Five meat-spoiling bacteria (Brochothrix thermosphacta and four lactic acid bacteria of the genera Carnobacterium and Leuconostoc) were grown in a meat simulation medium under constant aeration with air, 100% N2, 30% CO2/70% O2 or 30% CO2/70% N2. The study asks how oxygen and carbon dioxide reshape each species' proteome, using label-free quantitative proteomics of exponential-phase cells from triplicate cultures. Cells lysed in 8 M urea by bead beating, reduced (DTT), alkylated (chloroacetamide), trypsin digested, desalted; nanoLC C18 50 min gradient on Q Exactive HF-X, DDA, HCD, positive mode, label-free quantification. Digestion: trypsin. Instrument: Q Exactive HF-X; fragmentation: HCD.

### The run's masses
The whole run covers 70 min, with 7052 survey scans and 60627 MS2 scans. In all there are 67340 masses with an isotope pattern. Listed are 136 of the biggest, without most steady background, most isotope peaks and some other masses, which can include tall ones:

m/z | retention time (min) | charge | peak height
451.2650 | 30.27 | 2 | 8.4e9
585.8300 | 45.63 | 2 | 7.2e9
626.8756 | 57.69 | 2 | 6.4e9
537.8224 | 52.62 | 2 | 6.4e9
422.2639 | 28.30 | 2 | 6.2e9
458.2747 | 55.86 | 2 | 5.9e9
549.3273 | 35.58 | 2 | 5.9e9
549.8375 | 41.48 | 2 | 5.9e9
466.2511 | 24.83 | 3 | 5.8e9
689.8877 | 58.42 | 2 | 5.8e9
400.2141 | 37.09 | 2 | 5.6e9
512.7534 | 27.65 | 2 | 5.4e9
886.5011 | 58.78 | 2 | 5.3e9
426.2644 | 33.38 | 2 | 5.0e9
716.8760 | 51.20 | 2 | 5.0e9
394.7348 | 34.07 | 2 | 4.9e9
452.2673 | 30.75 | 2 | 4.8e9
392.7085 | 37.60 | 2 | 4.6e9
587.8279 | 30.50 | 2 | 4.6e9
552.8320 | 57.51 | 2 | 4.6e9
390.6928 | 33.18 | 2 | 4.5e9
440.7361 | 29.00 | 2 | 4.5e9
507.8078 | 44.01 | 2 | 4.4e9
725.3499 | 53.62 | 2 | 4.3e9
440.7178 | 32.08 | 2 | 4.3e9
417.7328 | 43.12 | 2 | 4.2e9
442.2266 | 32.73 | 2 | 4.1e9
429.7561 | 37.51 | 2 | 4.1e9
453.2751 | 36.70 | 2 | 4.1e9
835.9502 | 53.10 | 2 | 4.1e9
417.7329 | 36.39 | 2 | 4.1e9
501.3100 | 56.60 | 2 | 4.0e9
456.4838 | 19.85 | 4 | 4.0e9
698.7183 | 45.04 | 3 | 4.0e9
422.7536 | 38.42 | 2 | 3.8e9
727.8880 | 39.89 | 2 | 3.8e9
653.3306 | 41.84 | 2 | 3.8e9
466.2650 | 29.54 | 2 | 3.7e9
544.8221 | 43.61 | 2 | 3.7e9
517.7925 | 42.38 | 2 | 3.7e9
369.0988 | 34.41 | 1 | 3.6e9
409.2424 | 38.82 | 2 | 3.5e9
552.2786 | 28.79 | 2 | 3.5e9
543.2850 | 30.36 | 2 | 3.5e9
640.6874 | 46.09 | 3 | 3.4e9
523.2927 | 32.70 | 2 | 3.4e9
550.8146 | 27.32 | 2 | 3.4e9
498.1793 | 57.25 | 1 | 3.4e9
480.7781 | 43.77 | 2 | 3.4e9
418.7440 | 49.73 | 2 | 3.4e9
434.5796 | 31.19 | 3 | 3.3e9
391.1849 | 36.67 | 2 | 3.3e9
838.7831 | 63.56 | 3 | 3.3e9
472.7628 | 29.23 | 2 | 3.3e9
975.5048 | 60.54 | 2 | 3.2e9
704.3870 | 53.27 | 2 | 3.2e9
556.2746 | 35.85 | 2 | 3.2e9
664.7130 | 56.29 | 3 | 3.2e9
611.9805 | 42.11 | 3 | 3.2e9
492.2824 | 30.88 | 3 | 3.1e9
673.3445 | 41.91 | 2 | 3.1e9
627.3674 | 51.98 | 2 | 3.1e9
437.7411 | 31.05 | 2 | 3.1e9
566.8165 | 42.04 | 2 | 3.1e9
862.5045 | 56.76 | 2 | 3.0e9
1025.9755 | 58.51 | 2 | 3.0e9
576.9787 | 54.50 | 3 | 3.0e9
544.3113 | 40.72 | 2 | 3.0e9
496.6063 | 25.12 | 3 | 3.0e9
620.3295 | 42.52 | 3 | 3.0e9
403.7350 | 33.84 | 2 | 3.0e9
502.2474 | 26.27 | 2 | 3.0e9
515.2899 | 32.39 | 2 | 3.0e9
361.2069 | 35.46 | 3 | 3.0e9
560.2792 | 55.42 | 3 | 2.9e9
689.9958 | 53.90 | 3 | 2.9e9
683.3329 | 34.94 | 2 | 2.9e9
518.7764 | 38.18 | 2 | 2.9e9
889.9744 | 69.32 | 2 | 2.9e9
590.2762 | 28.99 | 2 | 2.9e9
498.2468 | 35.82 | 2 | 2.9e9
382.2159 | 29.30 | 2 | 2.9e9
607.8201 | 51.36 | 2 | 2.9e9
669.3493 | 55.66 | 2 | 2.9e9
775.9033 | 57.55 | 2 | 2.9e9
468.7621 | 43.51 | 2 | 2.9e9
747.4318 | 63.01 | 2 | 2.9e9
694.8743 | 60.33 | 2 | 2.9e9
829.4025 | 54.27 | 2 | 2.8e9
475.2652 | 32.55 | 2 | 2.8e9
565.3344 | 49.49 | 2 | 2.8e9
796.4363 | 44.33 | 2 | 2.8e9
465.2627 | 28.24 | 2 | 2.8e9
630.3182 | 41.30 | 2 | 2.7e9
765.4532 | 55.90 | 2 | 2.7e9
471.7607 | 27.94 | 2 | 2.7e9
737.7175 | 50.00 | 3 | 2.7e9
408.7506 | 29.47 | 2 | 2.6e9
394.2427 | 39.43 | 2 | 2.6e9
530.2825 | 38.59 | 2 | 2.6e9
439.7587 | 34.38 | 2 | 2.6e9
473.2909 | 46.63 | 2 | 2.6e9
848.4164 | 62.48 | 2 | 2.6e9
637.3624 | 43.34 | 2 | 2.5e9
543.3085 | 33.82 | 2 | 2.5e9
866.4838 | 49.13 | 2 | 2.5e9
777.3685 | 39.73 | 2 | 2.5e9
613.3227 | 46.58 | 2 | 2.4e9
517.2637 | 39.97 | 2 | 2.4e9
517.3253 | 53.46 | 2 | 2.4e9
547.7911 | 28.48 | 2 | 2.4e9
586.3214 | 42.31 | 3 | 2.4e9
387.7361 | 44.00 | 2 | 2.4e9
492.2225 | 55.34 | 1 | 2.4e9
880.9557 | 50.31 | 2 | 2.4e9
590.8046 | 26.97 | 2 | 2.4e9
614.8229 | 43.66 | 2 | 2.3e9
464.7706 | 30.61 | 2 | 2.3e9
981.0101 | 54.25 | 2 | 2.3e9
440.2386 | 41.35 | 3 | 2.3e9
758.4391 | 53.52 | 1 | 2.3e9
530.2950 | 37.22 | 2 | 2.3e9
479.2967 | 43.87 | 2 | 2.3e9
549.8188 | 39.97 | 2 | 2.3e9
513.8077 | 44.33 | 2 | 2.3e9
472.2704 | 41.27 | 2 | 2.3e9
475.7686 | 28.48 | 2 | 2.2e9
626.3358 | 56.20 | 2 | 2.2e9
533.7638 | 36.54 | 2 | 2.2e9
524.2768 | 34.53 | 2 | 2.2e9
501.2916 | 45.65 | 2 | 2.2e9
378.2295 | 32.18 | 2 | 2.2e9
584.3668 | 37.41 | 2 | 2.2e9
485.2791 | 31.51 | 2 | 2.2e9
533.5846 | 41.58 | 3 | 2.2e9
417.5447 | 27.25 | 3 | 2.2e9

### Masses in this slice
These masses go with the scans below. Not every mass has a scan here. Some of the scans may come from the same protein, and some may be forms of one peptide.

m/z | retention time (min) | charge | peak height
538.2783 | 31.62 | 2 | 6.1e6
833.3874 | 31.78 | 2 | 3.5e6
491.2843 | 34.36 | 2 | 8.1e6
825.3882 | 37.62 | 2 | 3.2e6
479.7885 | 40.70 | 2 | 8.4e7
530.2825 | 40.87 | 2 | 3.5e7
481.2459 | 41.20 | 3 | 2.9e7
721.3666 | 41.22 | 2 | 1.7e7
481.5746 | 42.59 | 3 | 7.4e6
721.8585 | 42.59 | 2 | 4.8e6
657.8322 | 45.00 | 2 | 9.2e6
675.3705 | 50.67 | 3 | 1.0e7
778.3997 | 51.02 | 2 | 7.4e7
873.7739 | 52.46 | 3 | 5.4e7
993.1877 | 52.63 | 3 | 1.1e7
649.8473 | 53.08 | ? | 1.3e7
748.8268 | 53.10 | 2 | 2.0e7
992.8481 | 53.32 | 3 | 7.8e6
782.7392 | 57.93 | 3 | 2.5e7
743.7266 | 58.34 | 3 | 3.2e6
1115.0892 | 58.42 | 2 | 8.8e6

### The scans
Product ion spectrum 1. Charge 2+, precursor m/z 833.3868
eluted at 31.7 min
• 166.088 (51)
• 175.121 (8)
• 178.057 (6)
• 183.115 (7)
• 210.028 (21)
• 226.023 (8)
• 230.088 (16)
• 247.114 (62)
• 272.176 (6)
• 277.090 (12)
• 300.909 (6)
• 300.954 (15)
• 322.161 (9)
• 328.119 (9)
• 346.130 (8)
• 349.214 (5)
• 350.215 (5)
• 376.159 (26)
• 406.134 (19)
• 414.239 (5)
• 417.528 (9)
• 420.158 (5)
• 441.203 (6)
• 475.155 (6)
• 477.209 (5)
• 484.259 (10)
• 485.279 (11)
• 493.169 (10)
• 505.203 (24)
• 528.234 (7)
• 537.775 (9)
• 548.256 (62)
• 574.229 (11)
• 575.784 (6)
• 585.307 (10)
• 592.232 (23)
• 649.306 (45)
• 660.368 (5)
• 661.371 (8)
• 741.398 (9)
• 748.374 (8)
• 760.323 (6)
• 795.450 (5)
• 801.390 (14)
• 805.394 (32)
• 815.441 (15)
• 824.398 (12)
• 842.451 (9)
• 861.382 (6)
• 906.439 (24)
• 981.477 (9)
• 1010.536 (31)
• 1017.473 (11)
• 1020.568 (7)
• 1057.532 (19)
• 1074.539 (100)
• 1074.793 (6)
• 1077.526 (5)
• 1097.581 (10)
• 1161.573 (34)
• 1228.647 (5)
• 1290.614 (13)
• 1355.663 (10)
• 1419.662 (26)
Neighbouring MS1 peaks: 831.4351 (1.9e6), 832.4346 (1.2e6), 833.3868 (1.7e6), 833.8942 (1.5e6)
Shortlist: {"VM[Oxidation]EESPATGVTPEM[Oxidation]R": "99%"}
Peak labels:
y1: 175.12
y2: 322.16
y4: 548.26
y5: 649.31
y6: 748.37
y7: 805.39
y8: 906.44
y10: 1074.54
y10²⁺: 537.78
y11: 1161.57
y12: 1290.61
y13: 1419.66
b2: 247.11
b3: 376.16
b4: 505.20
b5: 592.23
b7: 760.32
b8: 861.38
b10: 1017.47
y4-CH4SO: 484.26
y5-CH4SO: 585.31
y7-CH4SO: 741.40
y8-CH4SO: 842.45
y10-CH4SO: 1010.54
y13-CH4SO: 1355.66
b2-CH4SO: 183.12
b4-CH4SO: 441.20
b5-CH4SO: 528.23
b5-H2O: 574.23
a4: 477.21
p-CH4SO²⁺: 801.39
internal M[Oxidation]E: 277.09
internal EES-H2O: 328.12
internal EES: 346.13
internal M[Oxidation]EE: 406.13
internal M[Oxidation]EES: 493.17

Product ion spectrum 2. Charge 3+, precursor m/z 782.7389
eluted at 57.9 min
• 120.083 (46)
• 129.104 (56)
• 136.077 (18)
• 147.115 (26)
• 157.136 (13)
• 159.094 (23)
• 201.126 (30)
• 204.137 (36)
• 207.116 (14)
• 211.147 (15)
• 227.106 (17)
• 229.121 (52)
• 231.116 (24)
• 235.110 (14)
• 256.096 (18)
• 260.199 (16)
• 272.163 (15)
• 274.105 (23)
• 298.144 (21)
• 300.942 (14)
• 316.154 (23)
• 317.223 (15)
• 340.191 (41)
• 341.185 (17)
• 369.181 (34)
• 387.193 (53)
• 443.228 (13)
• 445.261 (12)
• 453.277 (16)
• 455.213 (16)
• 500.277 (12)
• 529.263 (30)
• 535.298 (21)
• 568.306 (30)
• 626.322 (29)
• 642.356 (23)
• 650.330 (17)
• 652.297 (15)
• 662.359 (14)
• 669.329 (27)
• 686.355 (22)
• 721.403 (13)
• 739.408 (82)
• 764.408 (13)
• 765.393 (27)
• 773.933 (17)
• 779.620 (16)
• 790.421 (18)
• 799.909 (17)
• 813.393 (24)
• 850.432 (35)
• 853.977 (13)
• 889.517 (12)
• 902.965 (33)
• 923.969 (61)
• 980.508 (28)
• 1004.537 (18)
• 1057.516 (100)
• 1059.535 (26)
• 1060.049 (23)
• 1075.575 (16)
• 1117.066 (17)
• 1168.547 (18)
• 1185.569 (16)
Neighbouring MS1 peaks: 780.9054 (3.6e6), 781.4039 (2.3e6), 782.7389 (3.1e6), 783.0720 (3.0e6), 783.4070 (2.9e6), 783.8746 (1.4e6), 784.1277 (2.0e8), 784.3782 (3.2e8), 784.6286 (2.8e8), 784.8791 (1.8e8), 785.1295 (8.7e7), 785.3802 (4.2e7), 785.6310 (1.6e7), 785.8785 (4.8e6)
Shortlist: {"IDSALFTGDKIQPFYDSMIGK": "99%"}
Peak labels:
y1: 147.12
y2: 204.14
y3: 317.22
y5: 535.30
y6: 650.33
y7: 813.39
y9: 1057.52
y9²⁺: 529.26
y10: 1185.57
y14²⁺: 799.91
y15²⁺: 850.43
y16²⁺: 923.97
y17²⁺: 980.51
y20²⁺: 1117.07
b2: 229.12
b3: 316.15
b4: 387.19
b5: 500.28
y1-H2O: 129.10
y10-NH3: 1168.55
b3-H2O: 298.14
b4-H2O: 369.18
a2: 201.13
internal DSA-H2O: 256.10
internal SAL: 272.16
internal DSA: 274.11
Imm-F: 120.08
Imm-Y: 136.08

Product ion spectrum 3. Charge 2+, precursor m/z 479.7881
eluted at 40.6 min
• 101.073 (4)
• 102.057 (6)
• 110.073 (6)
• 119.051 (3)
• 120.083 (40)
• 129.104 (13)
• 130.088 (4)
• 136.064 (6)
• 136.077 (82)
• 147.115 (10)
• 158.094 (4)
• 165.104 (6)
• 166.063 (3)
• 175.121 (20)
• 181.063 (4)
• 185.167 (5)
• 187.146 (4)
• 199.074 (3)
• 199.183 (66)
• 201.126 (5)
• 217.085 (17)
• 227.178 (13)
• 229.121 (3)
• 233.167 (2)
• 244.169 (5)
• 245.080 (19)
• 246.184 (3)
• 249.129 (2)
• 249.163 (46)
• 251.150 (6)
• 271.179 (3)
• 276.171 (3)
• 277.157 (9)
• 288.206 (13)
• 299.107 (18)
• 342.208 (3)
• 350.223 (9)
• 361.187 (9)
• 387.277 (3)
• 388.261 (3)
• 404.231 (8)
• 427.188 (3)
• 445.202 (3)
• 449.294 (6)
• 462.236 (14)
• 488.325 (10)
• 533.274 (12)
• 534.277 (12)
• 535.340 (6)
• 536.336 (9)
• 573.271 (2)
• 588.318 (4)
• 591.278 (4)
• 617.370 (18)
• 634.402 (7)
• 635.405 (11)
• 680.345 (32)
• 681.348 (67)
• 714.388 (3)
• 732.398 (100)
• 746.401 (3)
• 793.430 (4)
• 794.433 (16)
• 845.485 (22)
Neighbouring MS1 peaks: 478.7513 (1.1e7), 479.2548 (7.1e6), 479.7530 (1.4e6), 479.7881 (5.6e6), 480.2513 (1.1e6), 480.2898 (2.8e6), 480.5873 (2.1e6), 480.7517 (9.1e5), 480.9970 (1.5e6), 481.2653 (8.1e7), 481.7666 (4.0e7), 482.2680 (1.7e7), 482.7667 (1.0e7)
Shortlist: {"IIDETVIR": "99%"}
Peak labels:
y1: 175.12
y2: 288.21
y3: 387.28
y4: 488.33
y5: 617.37
y6: 732.40
y7: 845.49
b2: 227.18
b3: 342.21
y1-NH3: 158.09
y2-NH3: 271.18
y6-H2O: 714.39
a2: 199.18
Imm-E: 102.06
Likely also present: YLFEQTR/2 at m/z 478.75, with y2 276.17, b2 277.16, y3 404.23, y4 533.27, y5 680.35, y6 793.43

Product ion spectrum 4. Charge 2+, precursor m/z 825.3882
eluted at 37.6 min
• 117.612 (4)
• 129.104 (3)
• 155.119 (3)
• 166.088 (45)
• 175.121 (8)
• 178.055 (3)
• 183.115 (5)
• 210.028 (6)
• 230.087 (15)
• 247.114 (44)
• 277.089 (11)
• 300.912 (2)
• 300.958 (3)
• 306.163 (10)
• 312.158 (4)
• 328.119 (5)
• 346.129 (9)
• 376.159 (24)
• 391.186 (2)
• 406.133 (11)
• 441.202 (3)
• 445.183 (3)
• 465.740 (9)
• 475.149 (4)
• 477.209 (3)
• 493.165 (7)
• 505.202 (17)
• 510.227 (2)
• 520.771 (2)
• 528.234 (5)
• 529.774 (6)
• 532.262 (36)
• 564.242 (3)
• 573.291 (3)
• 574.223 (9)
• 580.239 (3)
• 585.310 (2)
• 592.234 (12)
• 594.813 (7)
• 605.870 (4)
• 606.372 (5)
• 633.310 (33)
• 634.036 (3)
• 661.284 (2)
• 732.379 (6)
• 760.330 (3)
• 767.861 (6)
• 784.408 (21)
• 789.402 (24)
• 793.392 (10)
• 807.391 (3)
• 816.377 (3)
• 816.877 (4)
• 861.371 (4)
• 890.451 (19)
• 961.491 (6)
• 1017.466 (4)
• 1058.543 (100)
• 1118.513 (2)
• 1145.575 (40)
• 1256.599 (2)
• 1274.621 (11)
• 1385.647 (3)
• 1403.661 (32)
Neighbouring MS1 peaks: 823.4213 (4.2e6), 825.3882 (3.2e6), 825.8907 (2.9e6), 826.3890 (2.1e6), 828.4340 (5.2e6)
Against scan 1, the neutral mass is about 16.00 Da lighter. Shared peaks include scan 1's b2, b3, b4, b5, b7, b8, b10 and y1. Shifted by that mass: that scan's y2 to 306.16, y4 to 532.26, y5 to 633.31, y6 to 732.38, y7 to 789.40.
Shortlist: {"VM[Oxidation]EESPATGVTPEMR": "99%"}
Peak labels:
y1: 175.12
y2: 306.16
y4: 532.26
y5: 633.31
y6: 732.38
y7: 789.40
y8: 890.45
y9: 961.49
y10: 1058.54
y10²⁺: 529.77
y11: 1145.58
y11²⁺: 573.29
y12: 1274.62
y13: 1403.66
b2: 247.11
b3: 376.16
b4: 505.20
b5: 592.23
b7: 760.33
b8: 861.37
b10: 1017.47
b11: 1118.51
y10-H2O²⁺: 520.77
y12-H2O: 1256.60
y13-H2O: 1385.65
b2-CH4SO: 183.12
b3-CH4SO: 312.16
b4-CH4SO: 441.20
b5-CH4SO: 528.23
b5-H2O: 574.22
a4: 477.21
a5: 564.24
p-CH4SO²⁺: 793.39
p-H2O²⁺: 816.38
p-NH3²⁺: 816.88
internal M[Oxidation]E: 277.09
internal EES-H2O: 328.12
internal EES: 346.13
internal M[Oxidation]EE: 406.13
internal M[Oxidation]EES: 493.17

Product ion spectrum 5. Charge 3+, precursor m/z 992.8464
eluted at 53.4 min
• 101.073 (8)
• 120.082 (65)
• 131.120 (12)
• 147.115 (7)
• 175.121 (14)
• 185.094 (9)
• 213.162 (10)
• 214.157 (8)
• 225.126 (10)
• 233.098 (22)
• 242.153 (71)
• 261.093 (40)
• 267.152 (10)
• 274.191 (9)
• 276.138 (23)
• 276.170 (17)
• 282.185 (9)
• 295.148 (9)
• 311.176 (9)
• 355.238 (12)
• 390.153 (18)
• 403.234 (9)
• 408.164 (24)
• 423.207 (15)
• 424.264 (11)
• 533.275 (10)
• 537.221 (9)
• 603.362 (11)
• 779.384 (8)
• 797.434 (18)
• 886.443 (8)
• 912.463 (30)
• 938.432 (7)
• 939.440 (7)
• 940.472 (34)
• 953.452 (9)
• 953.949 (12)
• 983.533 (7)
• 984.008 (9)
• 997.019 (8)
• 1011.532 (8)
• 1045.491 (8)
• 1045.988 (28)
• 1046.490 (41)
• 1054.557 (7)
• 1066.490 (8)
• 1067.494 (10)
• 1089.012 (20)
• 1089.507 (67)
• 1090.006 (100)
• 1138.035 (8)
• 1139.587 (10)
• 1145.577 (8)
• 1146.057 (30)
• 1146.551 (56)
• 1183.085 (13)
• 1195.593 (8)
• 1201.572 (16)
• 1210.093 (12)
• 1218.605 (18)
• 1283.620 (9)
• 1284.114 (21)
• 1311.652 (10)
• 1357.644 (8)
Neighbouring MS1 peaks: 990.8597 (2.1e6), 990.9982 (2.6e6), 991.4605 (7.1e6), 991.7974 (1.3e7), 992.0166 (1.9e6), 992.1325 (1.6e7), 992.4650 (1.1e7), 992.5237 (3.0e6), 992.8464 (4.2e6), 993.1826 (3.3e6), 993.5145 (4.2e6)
Shortlist: {"LQVSVAAGEDLPVTQDDVQVN[Deamidated]GHSIEVR": "90%"}
Peak labels:
y1: 175.12
y2: 274.19
y3: 403.23
y7: 797.43
y8: 912.46
y9: 1011.53
y10: 1139.59
b2: 242.15
y21-NH3²⁺: 1146.06
b2-NH3: 225.13
a2: 214.16
Imm-Q: 101.07
y21-NH3²⁺ isotope: 1146.55

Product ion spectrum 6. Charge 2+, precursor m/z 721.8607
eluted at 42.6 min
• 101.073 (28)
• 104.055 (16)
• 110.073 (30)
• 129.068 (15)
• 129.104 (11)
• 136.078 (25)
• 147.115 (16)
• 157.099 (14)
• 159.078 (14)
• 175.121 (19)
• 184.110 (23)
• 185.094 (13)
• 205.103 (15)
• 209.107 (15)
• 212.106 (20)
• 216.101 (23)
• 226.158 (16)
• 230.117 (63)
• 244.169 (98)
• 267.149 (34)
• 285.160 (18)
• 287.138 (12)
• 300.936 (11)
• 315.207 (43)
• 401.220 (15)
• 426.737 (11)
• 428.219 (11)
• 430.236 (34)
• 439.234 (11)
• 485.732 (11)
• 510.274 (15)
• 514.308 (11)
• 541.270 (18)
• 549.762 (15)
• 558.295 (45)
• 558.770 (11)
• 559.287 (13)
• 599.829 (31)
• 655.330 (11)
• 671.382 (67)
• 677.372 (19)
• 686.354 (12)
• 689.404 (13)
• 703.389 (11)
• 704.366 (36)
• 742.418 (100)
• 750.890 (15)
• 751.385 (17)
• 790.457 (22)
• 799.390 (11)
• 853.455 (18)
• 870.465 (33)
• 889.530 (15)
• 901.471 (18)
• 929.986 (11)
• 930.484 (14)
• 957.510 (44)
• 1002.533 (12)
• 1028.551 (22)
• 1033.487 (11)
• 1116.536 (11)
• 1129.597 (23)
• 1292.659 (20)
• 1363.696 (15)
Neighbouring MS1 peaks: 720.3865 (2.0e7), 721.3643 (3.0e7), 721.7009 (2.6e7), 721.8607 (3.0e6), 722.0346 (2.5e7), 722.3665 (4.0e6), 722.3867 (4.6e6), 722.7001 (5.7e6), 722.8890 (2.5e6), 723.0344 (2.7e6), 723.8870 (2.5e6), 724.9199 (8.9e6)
Shortlist: {"DEN[Deamidated]GHVIYLPER": "85%"}
Peak labels:
y1: 175.12
y3: 401.22
y4: 514.31
y5: 677.37
y6: 790.46
y7: 889.53
y10²⁺: 599.83
y2-NH3: 287.14
Imm-H: 110.07
Imm-Y: 136.08

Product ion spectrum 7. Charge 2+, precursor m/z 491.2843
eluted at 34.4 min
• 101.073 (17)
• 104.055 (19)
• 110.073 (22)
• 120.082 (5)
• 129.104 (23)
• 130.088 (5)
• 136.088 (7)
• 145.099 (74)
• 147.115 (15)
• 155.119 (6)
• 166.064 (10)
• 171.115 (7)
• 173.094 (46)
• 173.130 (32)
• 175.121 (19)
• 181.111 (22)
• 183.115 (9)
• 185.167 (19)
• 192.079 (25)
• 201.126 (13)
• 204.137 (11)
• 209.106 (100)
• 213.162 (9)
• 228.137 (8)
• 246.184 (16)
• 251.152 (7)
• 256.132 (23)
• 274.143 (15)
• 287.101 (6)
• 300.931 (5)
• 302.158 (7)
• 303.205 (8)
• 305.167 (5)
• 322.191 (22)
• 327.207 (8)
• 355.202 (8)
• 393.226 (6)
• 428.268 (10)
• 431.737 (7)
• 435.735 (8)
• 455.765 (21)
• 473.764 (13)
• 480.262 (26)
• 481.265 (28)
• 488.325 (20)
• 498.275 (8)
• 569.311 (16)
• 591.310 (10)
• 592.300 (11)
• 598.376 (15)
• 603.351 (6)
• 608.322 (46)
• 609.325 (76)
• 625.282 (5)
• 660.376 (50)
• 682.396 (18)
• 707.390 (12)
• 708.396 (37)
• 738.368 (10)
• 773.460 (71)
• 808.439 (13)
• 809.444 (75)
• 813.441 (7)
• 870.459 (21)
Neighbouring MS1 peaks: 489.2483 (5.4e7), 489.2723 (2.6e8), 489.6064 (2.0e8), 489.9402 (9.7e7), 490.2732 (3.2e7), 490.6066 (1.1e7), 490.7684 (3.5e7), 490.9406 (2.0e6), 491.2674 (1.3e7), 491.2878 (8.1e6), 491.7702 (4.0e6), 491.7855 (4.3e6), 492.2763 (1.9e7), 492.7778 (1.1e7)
Shortlist: {"AHLGDIVTR": "99%"}
Peak labels:
y1: 175.12
y4: 488.33
y5: 603.35
y6: 660.38
y7: 773.46
y8²⁺: 455.77
b2: 209.11
b3: 322.19
a2: 181.11
Imm-H: 110.07
Likely also present: TATVQSAFR/2 at m/z 490.77, with b2 173.09, b3 274.14, y3 393.23, y4 480.26, y5 608.32, y6 707.39, y7 808.44

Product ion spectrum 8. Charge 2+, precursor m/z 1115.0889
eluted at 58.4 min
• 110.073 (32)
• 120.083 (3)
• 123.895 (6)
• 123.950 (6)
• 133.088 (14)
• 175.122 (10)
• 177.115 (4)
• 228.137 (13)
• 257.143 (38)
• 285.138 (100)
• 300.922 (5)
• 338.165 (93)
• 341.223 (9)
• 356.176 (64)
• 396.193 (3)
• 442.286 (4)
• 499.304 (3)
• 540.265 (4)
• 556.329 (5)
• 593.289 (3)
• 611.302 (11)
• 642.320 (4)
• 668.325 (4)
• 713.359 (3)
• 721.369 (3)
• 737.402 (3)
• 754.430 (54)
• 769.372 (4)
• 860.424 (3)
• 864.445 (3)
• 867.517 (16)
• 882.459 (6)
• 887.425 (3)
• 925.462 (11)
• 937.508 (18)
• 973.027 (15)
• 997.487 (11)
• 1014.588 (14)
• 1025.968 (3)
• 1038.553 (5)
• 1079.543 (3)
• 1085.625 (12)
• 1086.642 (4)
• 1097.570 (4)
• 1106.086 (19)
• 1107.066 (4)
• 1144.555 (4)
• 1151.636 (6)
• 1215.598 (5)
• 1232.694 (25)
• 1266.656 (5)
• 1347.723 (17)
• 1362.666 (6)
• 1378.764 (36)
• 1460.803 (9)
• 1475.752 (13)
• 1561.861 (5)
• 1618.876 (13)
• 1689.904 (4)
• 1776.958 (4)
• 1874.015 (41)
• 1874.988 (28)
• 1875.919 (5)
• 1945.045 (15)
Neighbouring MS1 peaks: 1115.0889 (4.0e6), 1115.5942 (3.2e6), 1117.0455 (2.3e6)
Shortlist: {"HFAPSAGTIDFAFLPTGGPGIR": "99%"}
Peak labels:
y1: 175.12
y4: 442.29
y5: 499.30
y6: 556.33
y8: 754.43
y9: 867.52
y10: 1014.59
y11: 1085.63
y12: 1232.69
y13: 1347.72
y14: 1460.80
y15: 1561.86
y16: 1618.88
y17: 1689.90
y18: 1776.96
y19: 1874.02
y19²⁺: 937.51
y20: 1945.05
y20²⁺: 973.03
b2: 285.14
b3: 356.18
b5: 540.27
b6: 611.30
b7: 668.33
b8: 769.37
b9: 882.46
b10: 997.49
b11: 1144.56
b12: 1215.60
b13: 1362.67
b14: 1475.75
y8-NH3: 737.40
b3-H2O: 338.17
b6-H2O: 593.29
b9-H2O: 864.45
a2: 257.14
p-H2O²⁺: 1106.09
Imm-H: 110.07
Imm-F: 120.08

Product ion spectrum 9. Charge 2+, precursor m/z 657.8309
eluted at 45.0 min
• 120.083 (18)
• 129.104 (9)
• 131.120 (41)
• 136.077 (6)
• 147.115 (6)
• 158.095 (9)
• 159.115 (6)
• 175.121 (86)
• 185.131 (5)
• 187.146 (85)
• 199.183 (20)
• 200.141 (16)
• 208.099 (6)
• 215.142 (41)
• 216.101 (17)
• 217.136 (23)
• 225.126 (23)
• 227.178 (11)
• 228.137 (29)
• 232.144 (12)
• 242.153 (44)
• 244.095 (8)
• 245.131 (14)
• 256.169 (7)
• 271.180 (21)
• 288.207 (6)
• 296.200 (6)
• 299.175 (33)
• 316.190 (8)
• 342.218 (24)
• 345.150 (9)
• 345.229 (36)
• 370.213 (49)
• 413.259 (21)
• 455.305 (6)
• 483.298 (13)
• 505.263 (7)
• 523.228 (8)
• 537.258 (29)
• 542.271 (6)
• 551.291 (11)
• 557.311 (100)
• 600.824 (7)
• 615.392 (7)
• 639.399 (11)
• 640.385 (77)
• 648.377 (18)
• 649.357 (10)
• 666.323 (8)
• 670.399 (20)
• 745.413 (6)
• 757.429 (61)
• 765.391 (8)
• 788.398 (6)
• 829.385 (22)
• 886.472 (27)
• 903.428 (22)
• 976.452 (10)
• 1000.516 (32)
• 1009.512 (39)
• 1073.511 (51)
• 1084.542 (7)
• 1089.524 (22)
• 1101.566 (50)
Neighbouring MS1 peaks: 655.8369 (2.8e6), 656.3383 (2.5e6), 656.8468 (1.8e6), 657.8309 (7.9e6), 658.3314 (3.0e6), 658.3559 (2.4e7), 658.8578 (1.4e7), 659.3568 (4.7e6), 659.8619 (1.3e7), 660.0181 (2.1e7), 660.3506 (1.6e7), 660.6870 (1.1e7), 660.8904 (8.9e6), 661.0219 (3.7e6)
Shortlist: {"IQPFYDSM[Oxidation]IGK": "99%"}
Peak labels:
y1: 147.12
y5: 551.29
y6: 666.32
y7: 829.39
y8: 976.45
y9: 1073.51
y9²⁺: 537.26
b2: 242.15
y1-H2O: 129.10
y7-CH4SO: 765.39
y9-CH4SO: 1009.51
b2-NH3: 225.13
Imm-F: 120.08
Imm-Y: 136.08
Likely also present: TLTNESLPDIGR/2 at m/z 658.35, with y1 175.12, b2 215.14, y2 232.14, b3 316.19, y3 345.23, y5 557.31, y6 670.40, y7 757.43, y8 886.47, y9 1000.52, y10 1101.57

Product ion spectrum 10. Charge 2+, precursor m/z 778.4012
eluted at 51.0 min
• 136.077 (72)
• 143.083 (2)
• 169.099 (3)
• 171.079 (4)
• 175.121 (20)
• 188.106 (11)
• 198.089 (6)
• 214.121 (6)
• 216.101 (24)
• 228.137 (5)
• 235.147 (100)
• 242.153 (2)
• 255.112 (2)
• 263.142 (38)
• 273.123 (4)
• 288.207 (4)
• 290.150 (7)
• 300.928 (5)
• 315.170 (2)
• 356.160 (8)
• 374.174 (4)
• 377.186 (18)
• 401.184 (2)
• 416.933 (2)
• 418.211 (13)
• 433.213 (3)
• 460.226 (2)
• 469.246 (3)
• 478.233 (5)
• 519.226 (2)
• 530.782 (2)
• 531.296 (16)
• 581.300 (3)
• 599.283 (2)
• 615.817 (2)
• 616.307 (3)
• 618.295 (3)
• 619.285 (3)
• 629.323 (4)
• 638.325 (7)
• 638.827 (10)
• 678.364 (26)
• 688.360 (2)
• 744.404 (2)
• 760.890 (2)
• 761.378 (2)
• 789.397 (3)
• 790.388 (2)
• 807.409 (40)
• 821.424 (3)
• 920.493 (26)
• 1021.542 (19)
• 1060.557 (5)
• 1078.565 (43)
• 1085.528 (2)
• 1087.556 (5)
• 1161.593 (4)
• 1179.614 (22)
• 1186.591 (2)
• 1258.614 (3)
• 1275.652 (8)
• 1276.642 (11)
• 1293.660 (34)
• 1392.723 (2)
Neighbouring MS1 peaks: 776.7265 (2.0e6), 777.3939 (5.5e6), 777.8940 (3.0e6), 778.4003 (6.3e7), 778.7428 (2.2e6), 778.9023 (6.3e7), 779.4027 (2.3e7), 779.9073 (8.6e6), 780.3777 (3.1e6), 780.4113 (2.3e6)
Shortlist: {"YVNTGTIEFLQDR": "99%"}
Peak labels:
y1: 175.12
y2: 290.15
y3: 418.21
y4: 531.30
y5: 678.36
y6: 807.41
y7: 920.49
y8: 1021.54
y9: 1078.57
y10: 1179.61
y11: 1293.66
y12: 1392.72
b2: 263.14
b3: 377.19
b4: 478.23
y2-NH3: 273.12
y3-NH3: 401.18
y6-H2O: 789.40
y6-NH3: 790.39
y9-H2O: 1060.56
y9-H2O²⁺: 530.78
y10-H2O: 1161.59
y10-H2O²⁺: 581.30
y11-H2O: 1275.65
y11-NH3: 1276.64
y11-H2O²⁺: 638.33
y12-NH3²⁺: 688.36
b4-H2O: 460.23
b6-H2O: 618.30
b6-NH3: 619.29
a2: 235.15
internal NT-CO: 188.11
internal NT-H2O: 198.09
internal VN: 214.12
internal NT: 216.10
internal LQ: 242.15
internal VNT: 315.17
internal NTGT: 374.17
Imm-Y: 136.08
y11-H2O²⁺ isotope: 638.83

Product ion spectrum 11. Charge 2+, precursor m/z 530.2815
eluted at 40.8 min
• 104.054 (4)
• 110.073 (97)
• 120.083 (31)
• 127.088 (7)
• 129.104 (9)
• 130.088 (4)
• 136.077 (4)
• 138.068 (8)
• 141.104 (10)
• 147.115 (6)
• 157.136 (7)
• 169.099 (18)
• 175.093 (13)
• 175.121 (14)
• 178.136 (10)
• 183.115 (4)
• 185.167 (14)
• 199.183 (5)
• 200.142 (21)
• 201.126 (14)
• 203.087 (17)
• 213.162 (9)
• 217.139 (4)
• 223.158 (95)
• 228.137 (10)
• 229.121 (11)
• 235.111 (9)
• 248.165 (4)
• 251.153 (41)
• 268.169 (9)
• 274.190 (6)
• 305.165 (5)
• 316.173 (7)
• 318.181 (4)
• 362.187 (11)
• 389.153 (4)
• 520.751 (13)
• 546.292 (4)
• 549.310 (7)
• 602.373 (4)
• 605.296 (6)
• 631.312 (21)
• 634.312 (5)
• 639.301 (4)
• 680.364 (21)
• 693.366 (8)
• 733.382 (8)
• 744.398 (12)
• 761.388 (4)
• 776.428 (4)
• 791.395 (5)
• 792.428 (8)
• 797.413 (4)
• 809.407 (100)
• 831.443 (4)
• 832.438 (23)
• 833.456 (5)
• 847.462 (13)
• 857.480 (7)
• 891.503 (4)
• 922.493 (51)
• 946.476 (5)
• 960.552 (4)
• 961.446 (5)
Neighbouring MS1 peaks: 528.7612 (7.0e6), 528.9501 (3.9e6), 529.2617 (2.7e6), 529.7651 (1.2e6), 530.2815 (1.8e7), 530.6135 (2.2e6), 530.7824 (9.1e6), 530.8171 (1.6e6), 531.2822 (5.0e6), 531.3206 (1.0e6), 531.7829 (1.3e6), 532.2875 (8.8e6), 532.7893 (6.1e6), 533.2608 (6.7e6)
Shortlist: {"HIEMQVFR": "99%"}
Peak labels:
y1: 175.12
y5: 680.36
y6: 809.41
y7: 922.49
b2: 251.15
b5: 639.30
y2-NH3: 305.17
y6-H2O: 791.40
b3-H2O: 362.19
a2: 223.16
internal QV-CO: 200.14
internal QV: 228.14
internal EMQ: 389.15
Imm-M: 104.05
Imm-H: 110.07
Imm-F: 120.08

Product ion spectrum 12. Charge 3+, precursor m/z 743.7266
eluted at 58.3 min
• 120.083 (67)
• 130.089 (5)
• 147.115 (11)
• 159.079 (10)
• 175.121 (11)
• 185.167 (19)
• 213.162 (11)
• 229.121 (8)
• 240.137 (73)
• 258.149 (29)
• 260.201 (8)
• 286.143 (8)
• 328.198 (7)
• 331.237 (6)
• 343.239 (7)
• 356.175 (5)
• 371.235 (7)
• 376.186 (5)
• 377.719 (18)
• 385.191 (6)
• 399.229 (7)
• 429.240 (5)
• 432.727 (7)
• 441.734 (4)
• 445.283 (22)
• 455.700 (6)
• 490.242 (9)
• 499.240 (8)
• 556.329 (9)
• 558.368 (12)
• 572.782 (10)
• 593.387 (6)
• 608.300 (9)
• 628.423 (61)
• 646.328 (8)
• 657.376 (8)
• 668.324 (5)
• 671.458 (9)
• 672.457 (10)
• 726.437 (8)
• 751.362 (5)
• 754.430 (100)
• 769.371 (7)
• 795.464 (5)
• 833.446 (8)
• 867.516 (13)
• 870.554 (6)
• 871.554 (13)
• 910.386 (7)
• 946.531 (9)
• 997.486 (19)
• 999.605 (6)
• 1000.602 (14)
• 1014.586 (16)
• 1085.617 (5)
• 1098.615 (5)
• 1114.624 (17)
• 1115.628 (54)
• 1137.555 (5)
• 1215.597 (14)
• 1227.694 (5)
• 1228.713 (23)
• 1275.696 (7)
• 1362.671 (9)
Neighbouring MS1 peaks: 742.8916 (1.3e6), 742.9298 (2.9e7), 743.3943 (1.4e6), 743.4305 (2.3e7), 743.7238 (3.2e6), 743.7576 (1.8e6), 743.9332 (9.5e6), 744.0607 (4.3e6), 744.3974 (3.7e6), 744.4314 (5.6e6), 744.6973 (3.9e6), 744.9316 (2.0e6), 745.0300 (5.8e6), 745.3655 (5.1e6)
Same neutral mass as scan 8, in a different charge state and at about the same time. Shared peaks include scan 8's b12, b13, y1, y6, y8, y9, y10 and y11.
Shortlist: {"HFAPSAGTIDFAFLPTGGPGIR": "99%"}
Peak labels:
y1: 175.12
y6: 556.33
y7: 657.38
y8: 754.43
y8²⁺: 377.72
y9: 867.52
y10: 1014.59
y11: 1085.62
b3: 356.18
b7: 668.32
b8: 769.37
b8²⁺: 385.19
b9²⁺: 441.73
b10: 997.49
b11²⁺: 572.78
b12: 1215.60
b12²⁺: 608.30
b13: 1362.67
b8-H2O: 751.36
b8-H2O²⁺: 376.19
b9-H2O²⁺: 432.73
b10-H2O²⁺: 490.24
internal ID: 229.12
Imm-F: 120.08
Likely also present: GTVIDEQALINALK/2 at m/z 742.93, with y1 147.12, b2 159.08, b3 258.15, y2 260.20, y3 331.24, b4 371.24, y4 445.28, y5 558.37, y6 671.46, y8 870.55, y10 1114.62

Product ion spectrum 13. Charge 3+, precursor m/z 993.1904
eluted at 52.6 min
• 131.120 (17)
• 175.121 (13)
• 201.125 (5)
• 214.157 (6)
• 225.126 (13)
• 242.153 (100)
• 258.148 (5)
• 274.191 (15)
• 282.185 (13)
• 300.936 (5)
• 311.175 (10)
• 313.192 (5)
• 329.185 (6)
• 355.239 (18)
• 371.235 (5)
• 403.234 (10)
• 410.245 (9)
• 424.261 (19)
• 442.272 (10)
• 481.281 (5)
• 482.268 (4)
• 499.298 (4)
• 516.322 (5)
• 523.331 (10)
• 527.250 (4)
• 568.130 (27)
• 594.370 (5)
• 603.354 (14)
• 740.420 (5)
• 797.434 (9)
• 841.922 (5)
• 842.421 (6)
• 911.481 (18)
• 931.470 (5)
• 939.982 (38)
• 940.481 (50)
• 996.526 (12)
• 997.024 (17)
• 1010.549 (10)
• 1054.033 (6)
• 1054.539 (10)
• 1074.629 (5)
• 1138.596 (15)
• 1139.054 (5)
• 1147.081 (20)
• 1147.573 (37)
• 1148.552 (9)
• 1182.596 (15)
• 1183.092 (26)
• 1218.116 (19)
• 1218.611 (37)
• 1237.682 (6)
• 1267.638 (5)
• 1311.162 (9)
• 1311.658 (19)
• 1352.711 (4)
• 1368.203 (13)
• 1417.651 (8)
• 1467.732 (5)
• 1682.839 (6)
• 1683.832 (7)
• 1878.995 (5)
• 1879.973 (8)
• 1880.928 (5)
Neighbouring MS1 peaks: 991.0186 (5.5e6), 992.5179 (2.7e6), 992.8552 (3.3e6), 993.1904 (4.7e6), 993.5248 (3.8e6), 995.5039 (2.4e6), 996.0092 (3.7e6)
Shortlist: {"LQVSVAAGEDLPVTQDDVQVNGHSIEVR selected as M+2": "80%", "LQVSAVAGEDLPVTQDDVQVNGHSIEVR selected as M+2": "5%"}
The order of two neighbouring residues is in doubt.
Peak labels for the leading candidate:
y1: 175.12
y2: 274.19
y3: 403.23
y4: 516.32
y5: 603.35
y6: 740.42
y7: 797.43
y8: 911.48
y9: 1010.55
y11: 1237.68
y12: 1352.71
y13: 1467.73
b2: 242.15
y4-NH3: 499.30
b2-NH3: 225.13
b4-H2O: 410.25
a2: 214.16
internal SVA: 258.15
internal VTQ-H2O: 311.18
internal VTQ: 329.19

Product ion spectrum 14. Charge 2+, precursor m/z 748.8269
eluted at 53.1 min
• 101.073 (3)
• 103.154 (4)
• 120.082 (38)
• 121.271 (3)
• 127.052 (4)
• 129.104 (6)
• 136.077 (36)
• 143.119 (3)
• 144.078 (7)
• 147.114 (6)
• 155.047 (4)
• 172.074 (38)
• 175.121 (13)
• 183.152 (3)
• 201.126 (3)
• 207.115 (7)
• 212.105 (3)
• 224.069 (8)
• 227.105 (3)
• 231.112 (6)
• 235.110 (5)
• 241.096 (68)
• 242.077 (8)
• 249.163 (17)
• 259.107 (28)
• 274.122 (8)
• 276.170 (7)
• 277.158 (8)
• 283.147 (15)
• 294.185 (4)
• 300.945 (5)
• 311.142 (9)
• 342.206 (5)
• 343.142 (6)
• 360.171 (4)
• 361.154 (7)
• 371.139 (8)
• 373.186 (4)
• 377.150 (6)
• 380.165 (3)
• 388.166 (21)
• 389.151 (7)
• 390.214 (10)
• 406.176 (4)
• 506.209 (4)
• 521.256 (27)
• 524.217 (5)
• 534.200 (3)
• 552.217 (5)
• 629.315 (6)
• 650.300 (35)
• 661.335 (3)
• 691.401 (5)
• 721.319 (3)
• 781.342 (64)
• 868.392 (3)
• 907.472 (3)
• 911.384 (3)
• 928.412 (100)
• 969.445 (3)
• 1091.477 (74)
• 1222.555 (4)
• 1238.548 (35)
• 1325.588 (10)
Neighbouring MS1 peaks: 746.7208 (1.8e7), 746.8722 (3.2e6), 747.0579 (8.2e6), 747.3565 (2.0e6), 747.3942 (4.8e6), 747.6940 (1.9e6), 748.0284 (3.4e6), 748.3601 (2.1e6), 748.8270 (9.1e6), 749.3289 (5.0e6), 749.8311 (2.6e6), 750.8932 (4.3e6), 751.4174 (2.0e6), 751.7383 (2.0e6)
Shortlist: {"NGSFYFMEMNTR": "99%"}
Peak labels:
y1: 175.12
y2: 276.17
y3: 390.21
y4: 521.26
y5: 650.30
y6: 781.34
y7: 928.41
y8: 1091.48
y9: 1238.55
y10: 1325.59
b2: 172.07
b3: 259.11
b4: 406.18
y3-NH3: 373.19
y7-NH3: 911.38
b2-NH3: 155.05
b3-H2O: 241.10
b3-NH3: 242.08
b4-H2O: 388.17
b4-NH3: 389.15
b5-NH3: 552.22
a2: 144.08
a3: 231.11
internal SF-CO: 207.12
internal SF: 235.11
internal FY-CO: 283.15
internal FY: 311.14
Imm-F: 120.08
Imm-Y: 136.08

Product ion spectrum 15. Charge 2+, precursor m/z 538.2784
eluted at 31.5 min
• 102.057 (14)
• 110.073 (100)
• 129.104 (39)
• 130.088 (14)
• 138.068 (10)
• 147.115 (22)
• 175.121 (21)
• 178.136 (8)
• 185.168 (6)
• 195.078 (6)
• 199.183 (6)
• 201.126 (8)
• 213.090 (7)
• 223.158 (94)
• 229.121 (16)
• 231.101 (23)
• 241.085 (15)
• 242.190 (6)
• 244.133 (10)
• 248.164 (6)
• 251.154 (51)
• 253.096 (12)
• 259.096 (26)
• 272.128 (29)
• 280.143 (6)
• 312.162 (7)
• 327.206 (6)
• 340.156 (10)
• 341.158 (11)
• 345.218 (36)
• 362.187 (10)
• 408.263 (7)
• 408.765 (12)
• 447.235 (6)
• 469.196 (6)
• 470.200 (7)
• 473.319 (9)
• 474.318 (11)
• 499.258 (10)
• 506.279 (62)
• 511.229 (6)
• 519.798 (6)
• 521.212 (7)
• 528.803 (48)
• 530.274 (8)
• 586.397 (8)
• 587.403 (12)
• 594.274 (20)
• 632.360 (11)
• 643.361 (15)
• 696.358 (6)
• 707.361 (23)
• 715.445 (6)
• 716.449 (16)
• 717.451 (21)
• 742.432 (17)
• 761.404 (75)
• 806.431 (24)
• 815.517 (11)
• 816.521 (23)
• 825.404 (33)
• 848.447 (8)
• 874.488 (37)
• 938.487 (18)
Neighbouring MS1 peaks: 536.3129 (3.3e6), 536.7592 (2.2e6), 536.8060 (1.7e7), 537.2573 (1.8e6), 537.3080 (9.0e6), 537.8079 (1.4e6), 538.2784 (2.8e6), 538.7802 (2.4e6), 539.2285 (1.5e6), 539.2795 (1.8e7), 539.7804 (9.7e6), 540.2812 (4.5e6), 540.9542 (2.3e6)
Against scan 11, the neutral mass is about 15.99 Da heavier. The peaks in common include that scan's b2 and y1. Shifted by that mass: that scan's y5 to 696.36, y6 to 825.40, y7 to 938.49.
Shortlist: {"HIEM[Oxidation]QVFR": "99%"}
Peak labels:
y1: 175.12
y5: 696.36
y6: 825.40
y7: 938.49
b2: 251.15
y5-CH4SO: 632.36
y6-CH4SO: 761.40
y7-CH4SO: 874.49
b3-H2O: 362.19
a2: 223.16
p-CH4SO²⁺: 506.28
Imm-E: 102.06
Imm-H: 110.07

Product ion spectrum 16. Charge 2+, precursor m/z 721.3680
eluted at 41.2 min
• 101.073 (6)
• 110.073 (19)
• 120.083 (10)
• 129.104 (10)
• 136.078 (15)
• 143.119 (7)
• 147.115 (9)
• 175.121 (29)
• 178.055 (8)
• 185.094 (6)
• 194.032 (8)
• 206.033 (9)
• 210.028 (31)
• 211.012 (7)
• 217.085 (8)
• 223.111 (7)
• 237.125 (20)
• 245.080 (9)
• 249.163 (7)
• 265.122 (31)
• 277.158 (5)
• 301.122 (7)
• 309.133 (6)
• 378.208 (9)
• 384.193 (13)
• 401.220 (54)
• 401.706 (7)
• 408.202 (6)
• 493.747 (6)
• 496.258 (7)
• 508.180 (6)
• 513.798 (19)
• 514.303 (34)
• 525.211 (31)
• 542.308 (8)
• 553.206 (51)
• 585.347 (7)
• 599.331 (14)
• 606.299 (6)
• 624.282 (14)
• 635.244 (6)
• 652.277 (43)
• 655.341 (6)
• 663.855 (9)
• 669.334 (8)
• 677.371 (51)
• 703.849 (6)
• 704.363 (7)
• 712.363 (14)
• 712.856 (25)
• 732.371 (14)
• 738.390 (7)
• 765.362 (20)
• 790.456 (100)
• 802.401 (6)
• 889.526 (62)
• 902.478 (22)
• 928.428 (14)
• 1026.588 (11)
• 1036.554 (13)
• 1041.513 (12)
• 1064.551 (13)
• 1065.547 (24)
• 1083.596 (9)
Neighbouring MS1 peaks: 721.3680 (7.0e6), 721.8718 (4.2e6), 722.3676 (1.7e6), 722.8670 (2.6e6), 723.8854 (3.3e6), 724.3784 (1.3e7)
Against scan 6, the neutral mass is about 0.99 Da lighter. Recurring here: that scan's y1, y3, y4, y5, y6 and y7. Shifted by that mass, divided by the ion's charge: scan 6's y10²⁺ to 599.33.
Shortlist: {"DENGHVIYLPER": "99%"}
Peak labels:
y1: 175.12
y3: 401.22
y4: 514.30
y5: 677.37
y6: 790.46
y7: 889.53
y8: 1026.59
y8²⁺: 513.80
y9²⁺: 542.31
y10²⁺: 599.33
y11²⁺: 663.86
b2: 245.08
b5: 553.21
b6: 652.28
b7: 765.36
b8: 928.43
b9: 1041.51
y3-NH3: 384.19
y11-NH3²⁺: 655.34
b6-NH3: 635.24
a2: 217.09
a5: 525.21
a6: 624.28
p-H2O²⁺: 712.36
p-NH3²⁺: 712.86
internal IY-CO: 249.16
internal IY: 277.16
internal NGH: 309.13
internal NGHV: 408.20
Imm-H: 110.07
Imm-Y: 136.08

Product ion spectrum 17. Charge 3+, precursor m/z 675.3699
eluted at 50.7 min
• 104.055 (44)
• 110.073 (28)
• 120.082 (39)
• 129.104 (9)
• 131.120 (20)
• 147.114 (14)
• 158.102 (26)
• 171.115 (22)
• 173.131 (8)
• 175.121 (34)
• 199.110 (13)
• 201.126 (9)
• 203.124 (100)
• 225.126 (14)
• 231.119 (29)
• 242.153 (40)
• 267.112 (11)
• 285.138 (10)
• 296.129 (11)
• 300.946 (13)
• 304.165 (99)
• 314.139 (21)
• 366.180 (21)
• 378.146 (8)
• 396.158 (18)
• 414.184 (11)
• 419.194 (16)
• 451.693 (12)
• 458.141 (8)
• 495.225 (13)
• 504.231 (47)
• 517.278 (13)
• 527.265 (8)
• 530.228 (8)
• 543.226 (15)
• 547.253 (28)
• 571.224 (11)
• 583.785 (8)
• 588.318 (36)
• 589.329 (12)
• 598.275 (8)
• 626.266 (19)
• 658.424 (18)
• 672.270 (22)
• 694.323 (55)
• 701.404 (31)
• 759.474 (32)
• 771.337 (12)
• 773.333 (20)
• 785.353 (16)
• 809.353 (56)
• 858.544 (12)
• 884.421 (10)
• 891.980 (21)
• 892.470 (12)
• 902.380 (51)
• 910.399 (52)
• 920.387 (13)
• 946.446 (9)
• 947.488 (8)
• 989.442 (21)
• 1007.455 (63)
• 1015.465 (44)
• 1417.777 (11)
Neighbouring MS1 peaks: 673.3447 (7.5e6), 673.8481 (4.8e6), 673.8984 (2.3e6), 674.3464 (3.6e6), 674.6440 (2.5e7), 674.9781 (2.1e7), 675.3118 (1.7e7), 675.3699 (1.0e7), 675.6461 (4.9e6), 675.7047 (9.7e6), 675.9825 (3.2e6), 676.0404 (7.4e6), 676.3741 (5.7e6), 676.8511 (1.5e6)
Shortlist: {"IQVEHPVSEM[Oxidation]VTGLDLIK": "90%"}
Peak labels:
y1: 147.11
y6: 658.42
y7: 759.47
y8: 858.54
y13: 1417.78
y16²⁺: 891.98
b2: 242.15
b5²⁺: 304.17
b10²⁺: 583.79
y1-H2O: 129.10
y17-NH3²⁺: 947.49
b2-NH3: 225.13
internal VEH: 366.18
Imm-M: 104.06
Imm-H: 110.07
Likely also present: MVEEHFELPTDFQDER/3 at m/z 674.64, with y1 175.12, b2 231.12, y3 419.19, y4 547.25, b5 626.27, y5 694.32, b6 773.33, y6 809.35, b7 902.38, y7 910.40, y8 1007.46, b8 1015.47

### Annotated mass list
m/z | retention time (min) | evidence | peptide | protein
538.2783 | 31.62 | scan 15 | HIEM[Oxidation]QVFR | biotin carboxylase (A0AB35FXF7)
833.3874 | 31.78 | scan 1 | VM[Oxidation]EESPATGVTPEM[Oxidation]R | biotin carboxylase (A0AB35FXF7)
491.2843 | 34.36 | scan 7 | AHLGDIVTR | biotin carboxylase (A0AB35FXF7)
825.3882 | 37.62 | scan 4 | VM[Oxidation]EESPATGVTPEMR | biotin carboxylase (A0AB35FXF7)
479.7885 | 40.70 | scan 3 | IIDETVIR | biotin carboxylase (A0AB35FXF7)
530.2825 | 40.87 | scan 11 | HIEMQVFR | biotin carboxylase (A0AB35FXF7)
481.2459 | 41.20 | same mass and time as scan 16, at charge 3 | DENGHVIYLPER | biotin carboxylase (A0AB35FXF7)
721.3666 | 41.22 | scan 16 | DENGHVIYLPER | biotin carboxylase (A0AB35FXF7)
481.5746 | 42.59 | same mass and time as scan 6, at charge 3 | DEN[Deamidated]GHVIYLPER | biotin carboxylase (A0AB35FXF7)
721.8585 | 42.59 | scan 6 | DEN[Deamidated]GHVIYLPER | biotin carboxylase (A0AB35FXF7)
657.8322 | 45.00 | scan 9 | IQPFYDSM[Oxidation]IGK | biotin carboxylase (A0AB35FXF7)
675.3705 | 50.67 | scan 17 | IQVEHPVSEM[Oxidation]VTGLDLIK | biotin carboxylase (A0AB35FXF7)
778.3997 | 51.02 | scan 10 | YVNTGTIEFLQDR | biotin carboxylase (A0AB35FXF7)
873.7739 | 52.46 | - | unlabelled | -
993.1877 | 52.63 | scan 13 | LQVSVAAGEDLPVTQDDVQVNGHSIEVR selected as M+2 (uncertain) | biotin carboxylase (A0AB35FXF7), if the peptide is right
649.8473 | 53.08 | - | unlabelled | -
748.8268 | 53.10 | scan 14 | NGSFYFMEMNTR | biotin carboxylase (A0AB35FXF7)
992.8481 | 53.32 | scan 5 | LQVSVAAGEDLPVTQDDVQVN[Deamidated]GHSIEVR | biotin carboxylase (A0AB35FXF7)
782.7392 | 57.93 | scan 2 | IDSALFTGDKIQPFYDSMIGK | biotin carboxylase (A0AB35FXF7)
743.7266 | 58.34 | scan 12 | HFAPSAGTIDFAFLPTGGPGIR | biotin carboxylase (A0AB35FXF7)
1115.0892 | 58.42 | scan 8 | HFAPSAGTIDFAFLPTGGPGIR | biotin carboxylase (A0AB35FXF7)

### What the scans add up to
- Scans 1, 2, 3, 4, 5, 6, 7, 8, 9, 10, 11, 12, 14, 15, 16 and 17: 12 peptides of biotin carboxylase (KII88_02100, A0AB35FXF7). These scans cover residues 208-227, 238-261, 268-338, 347-389 and 407-414 of its 458 residues. Scan 13 may belong here too.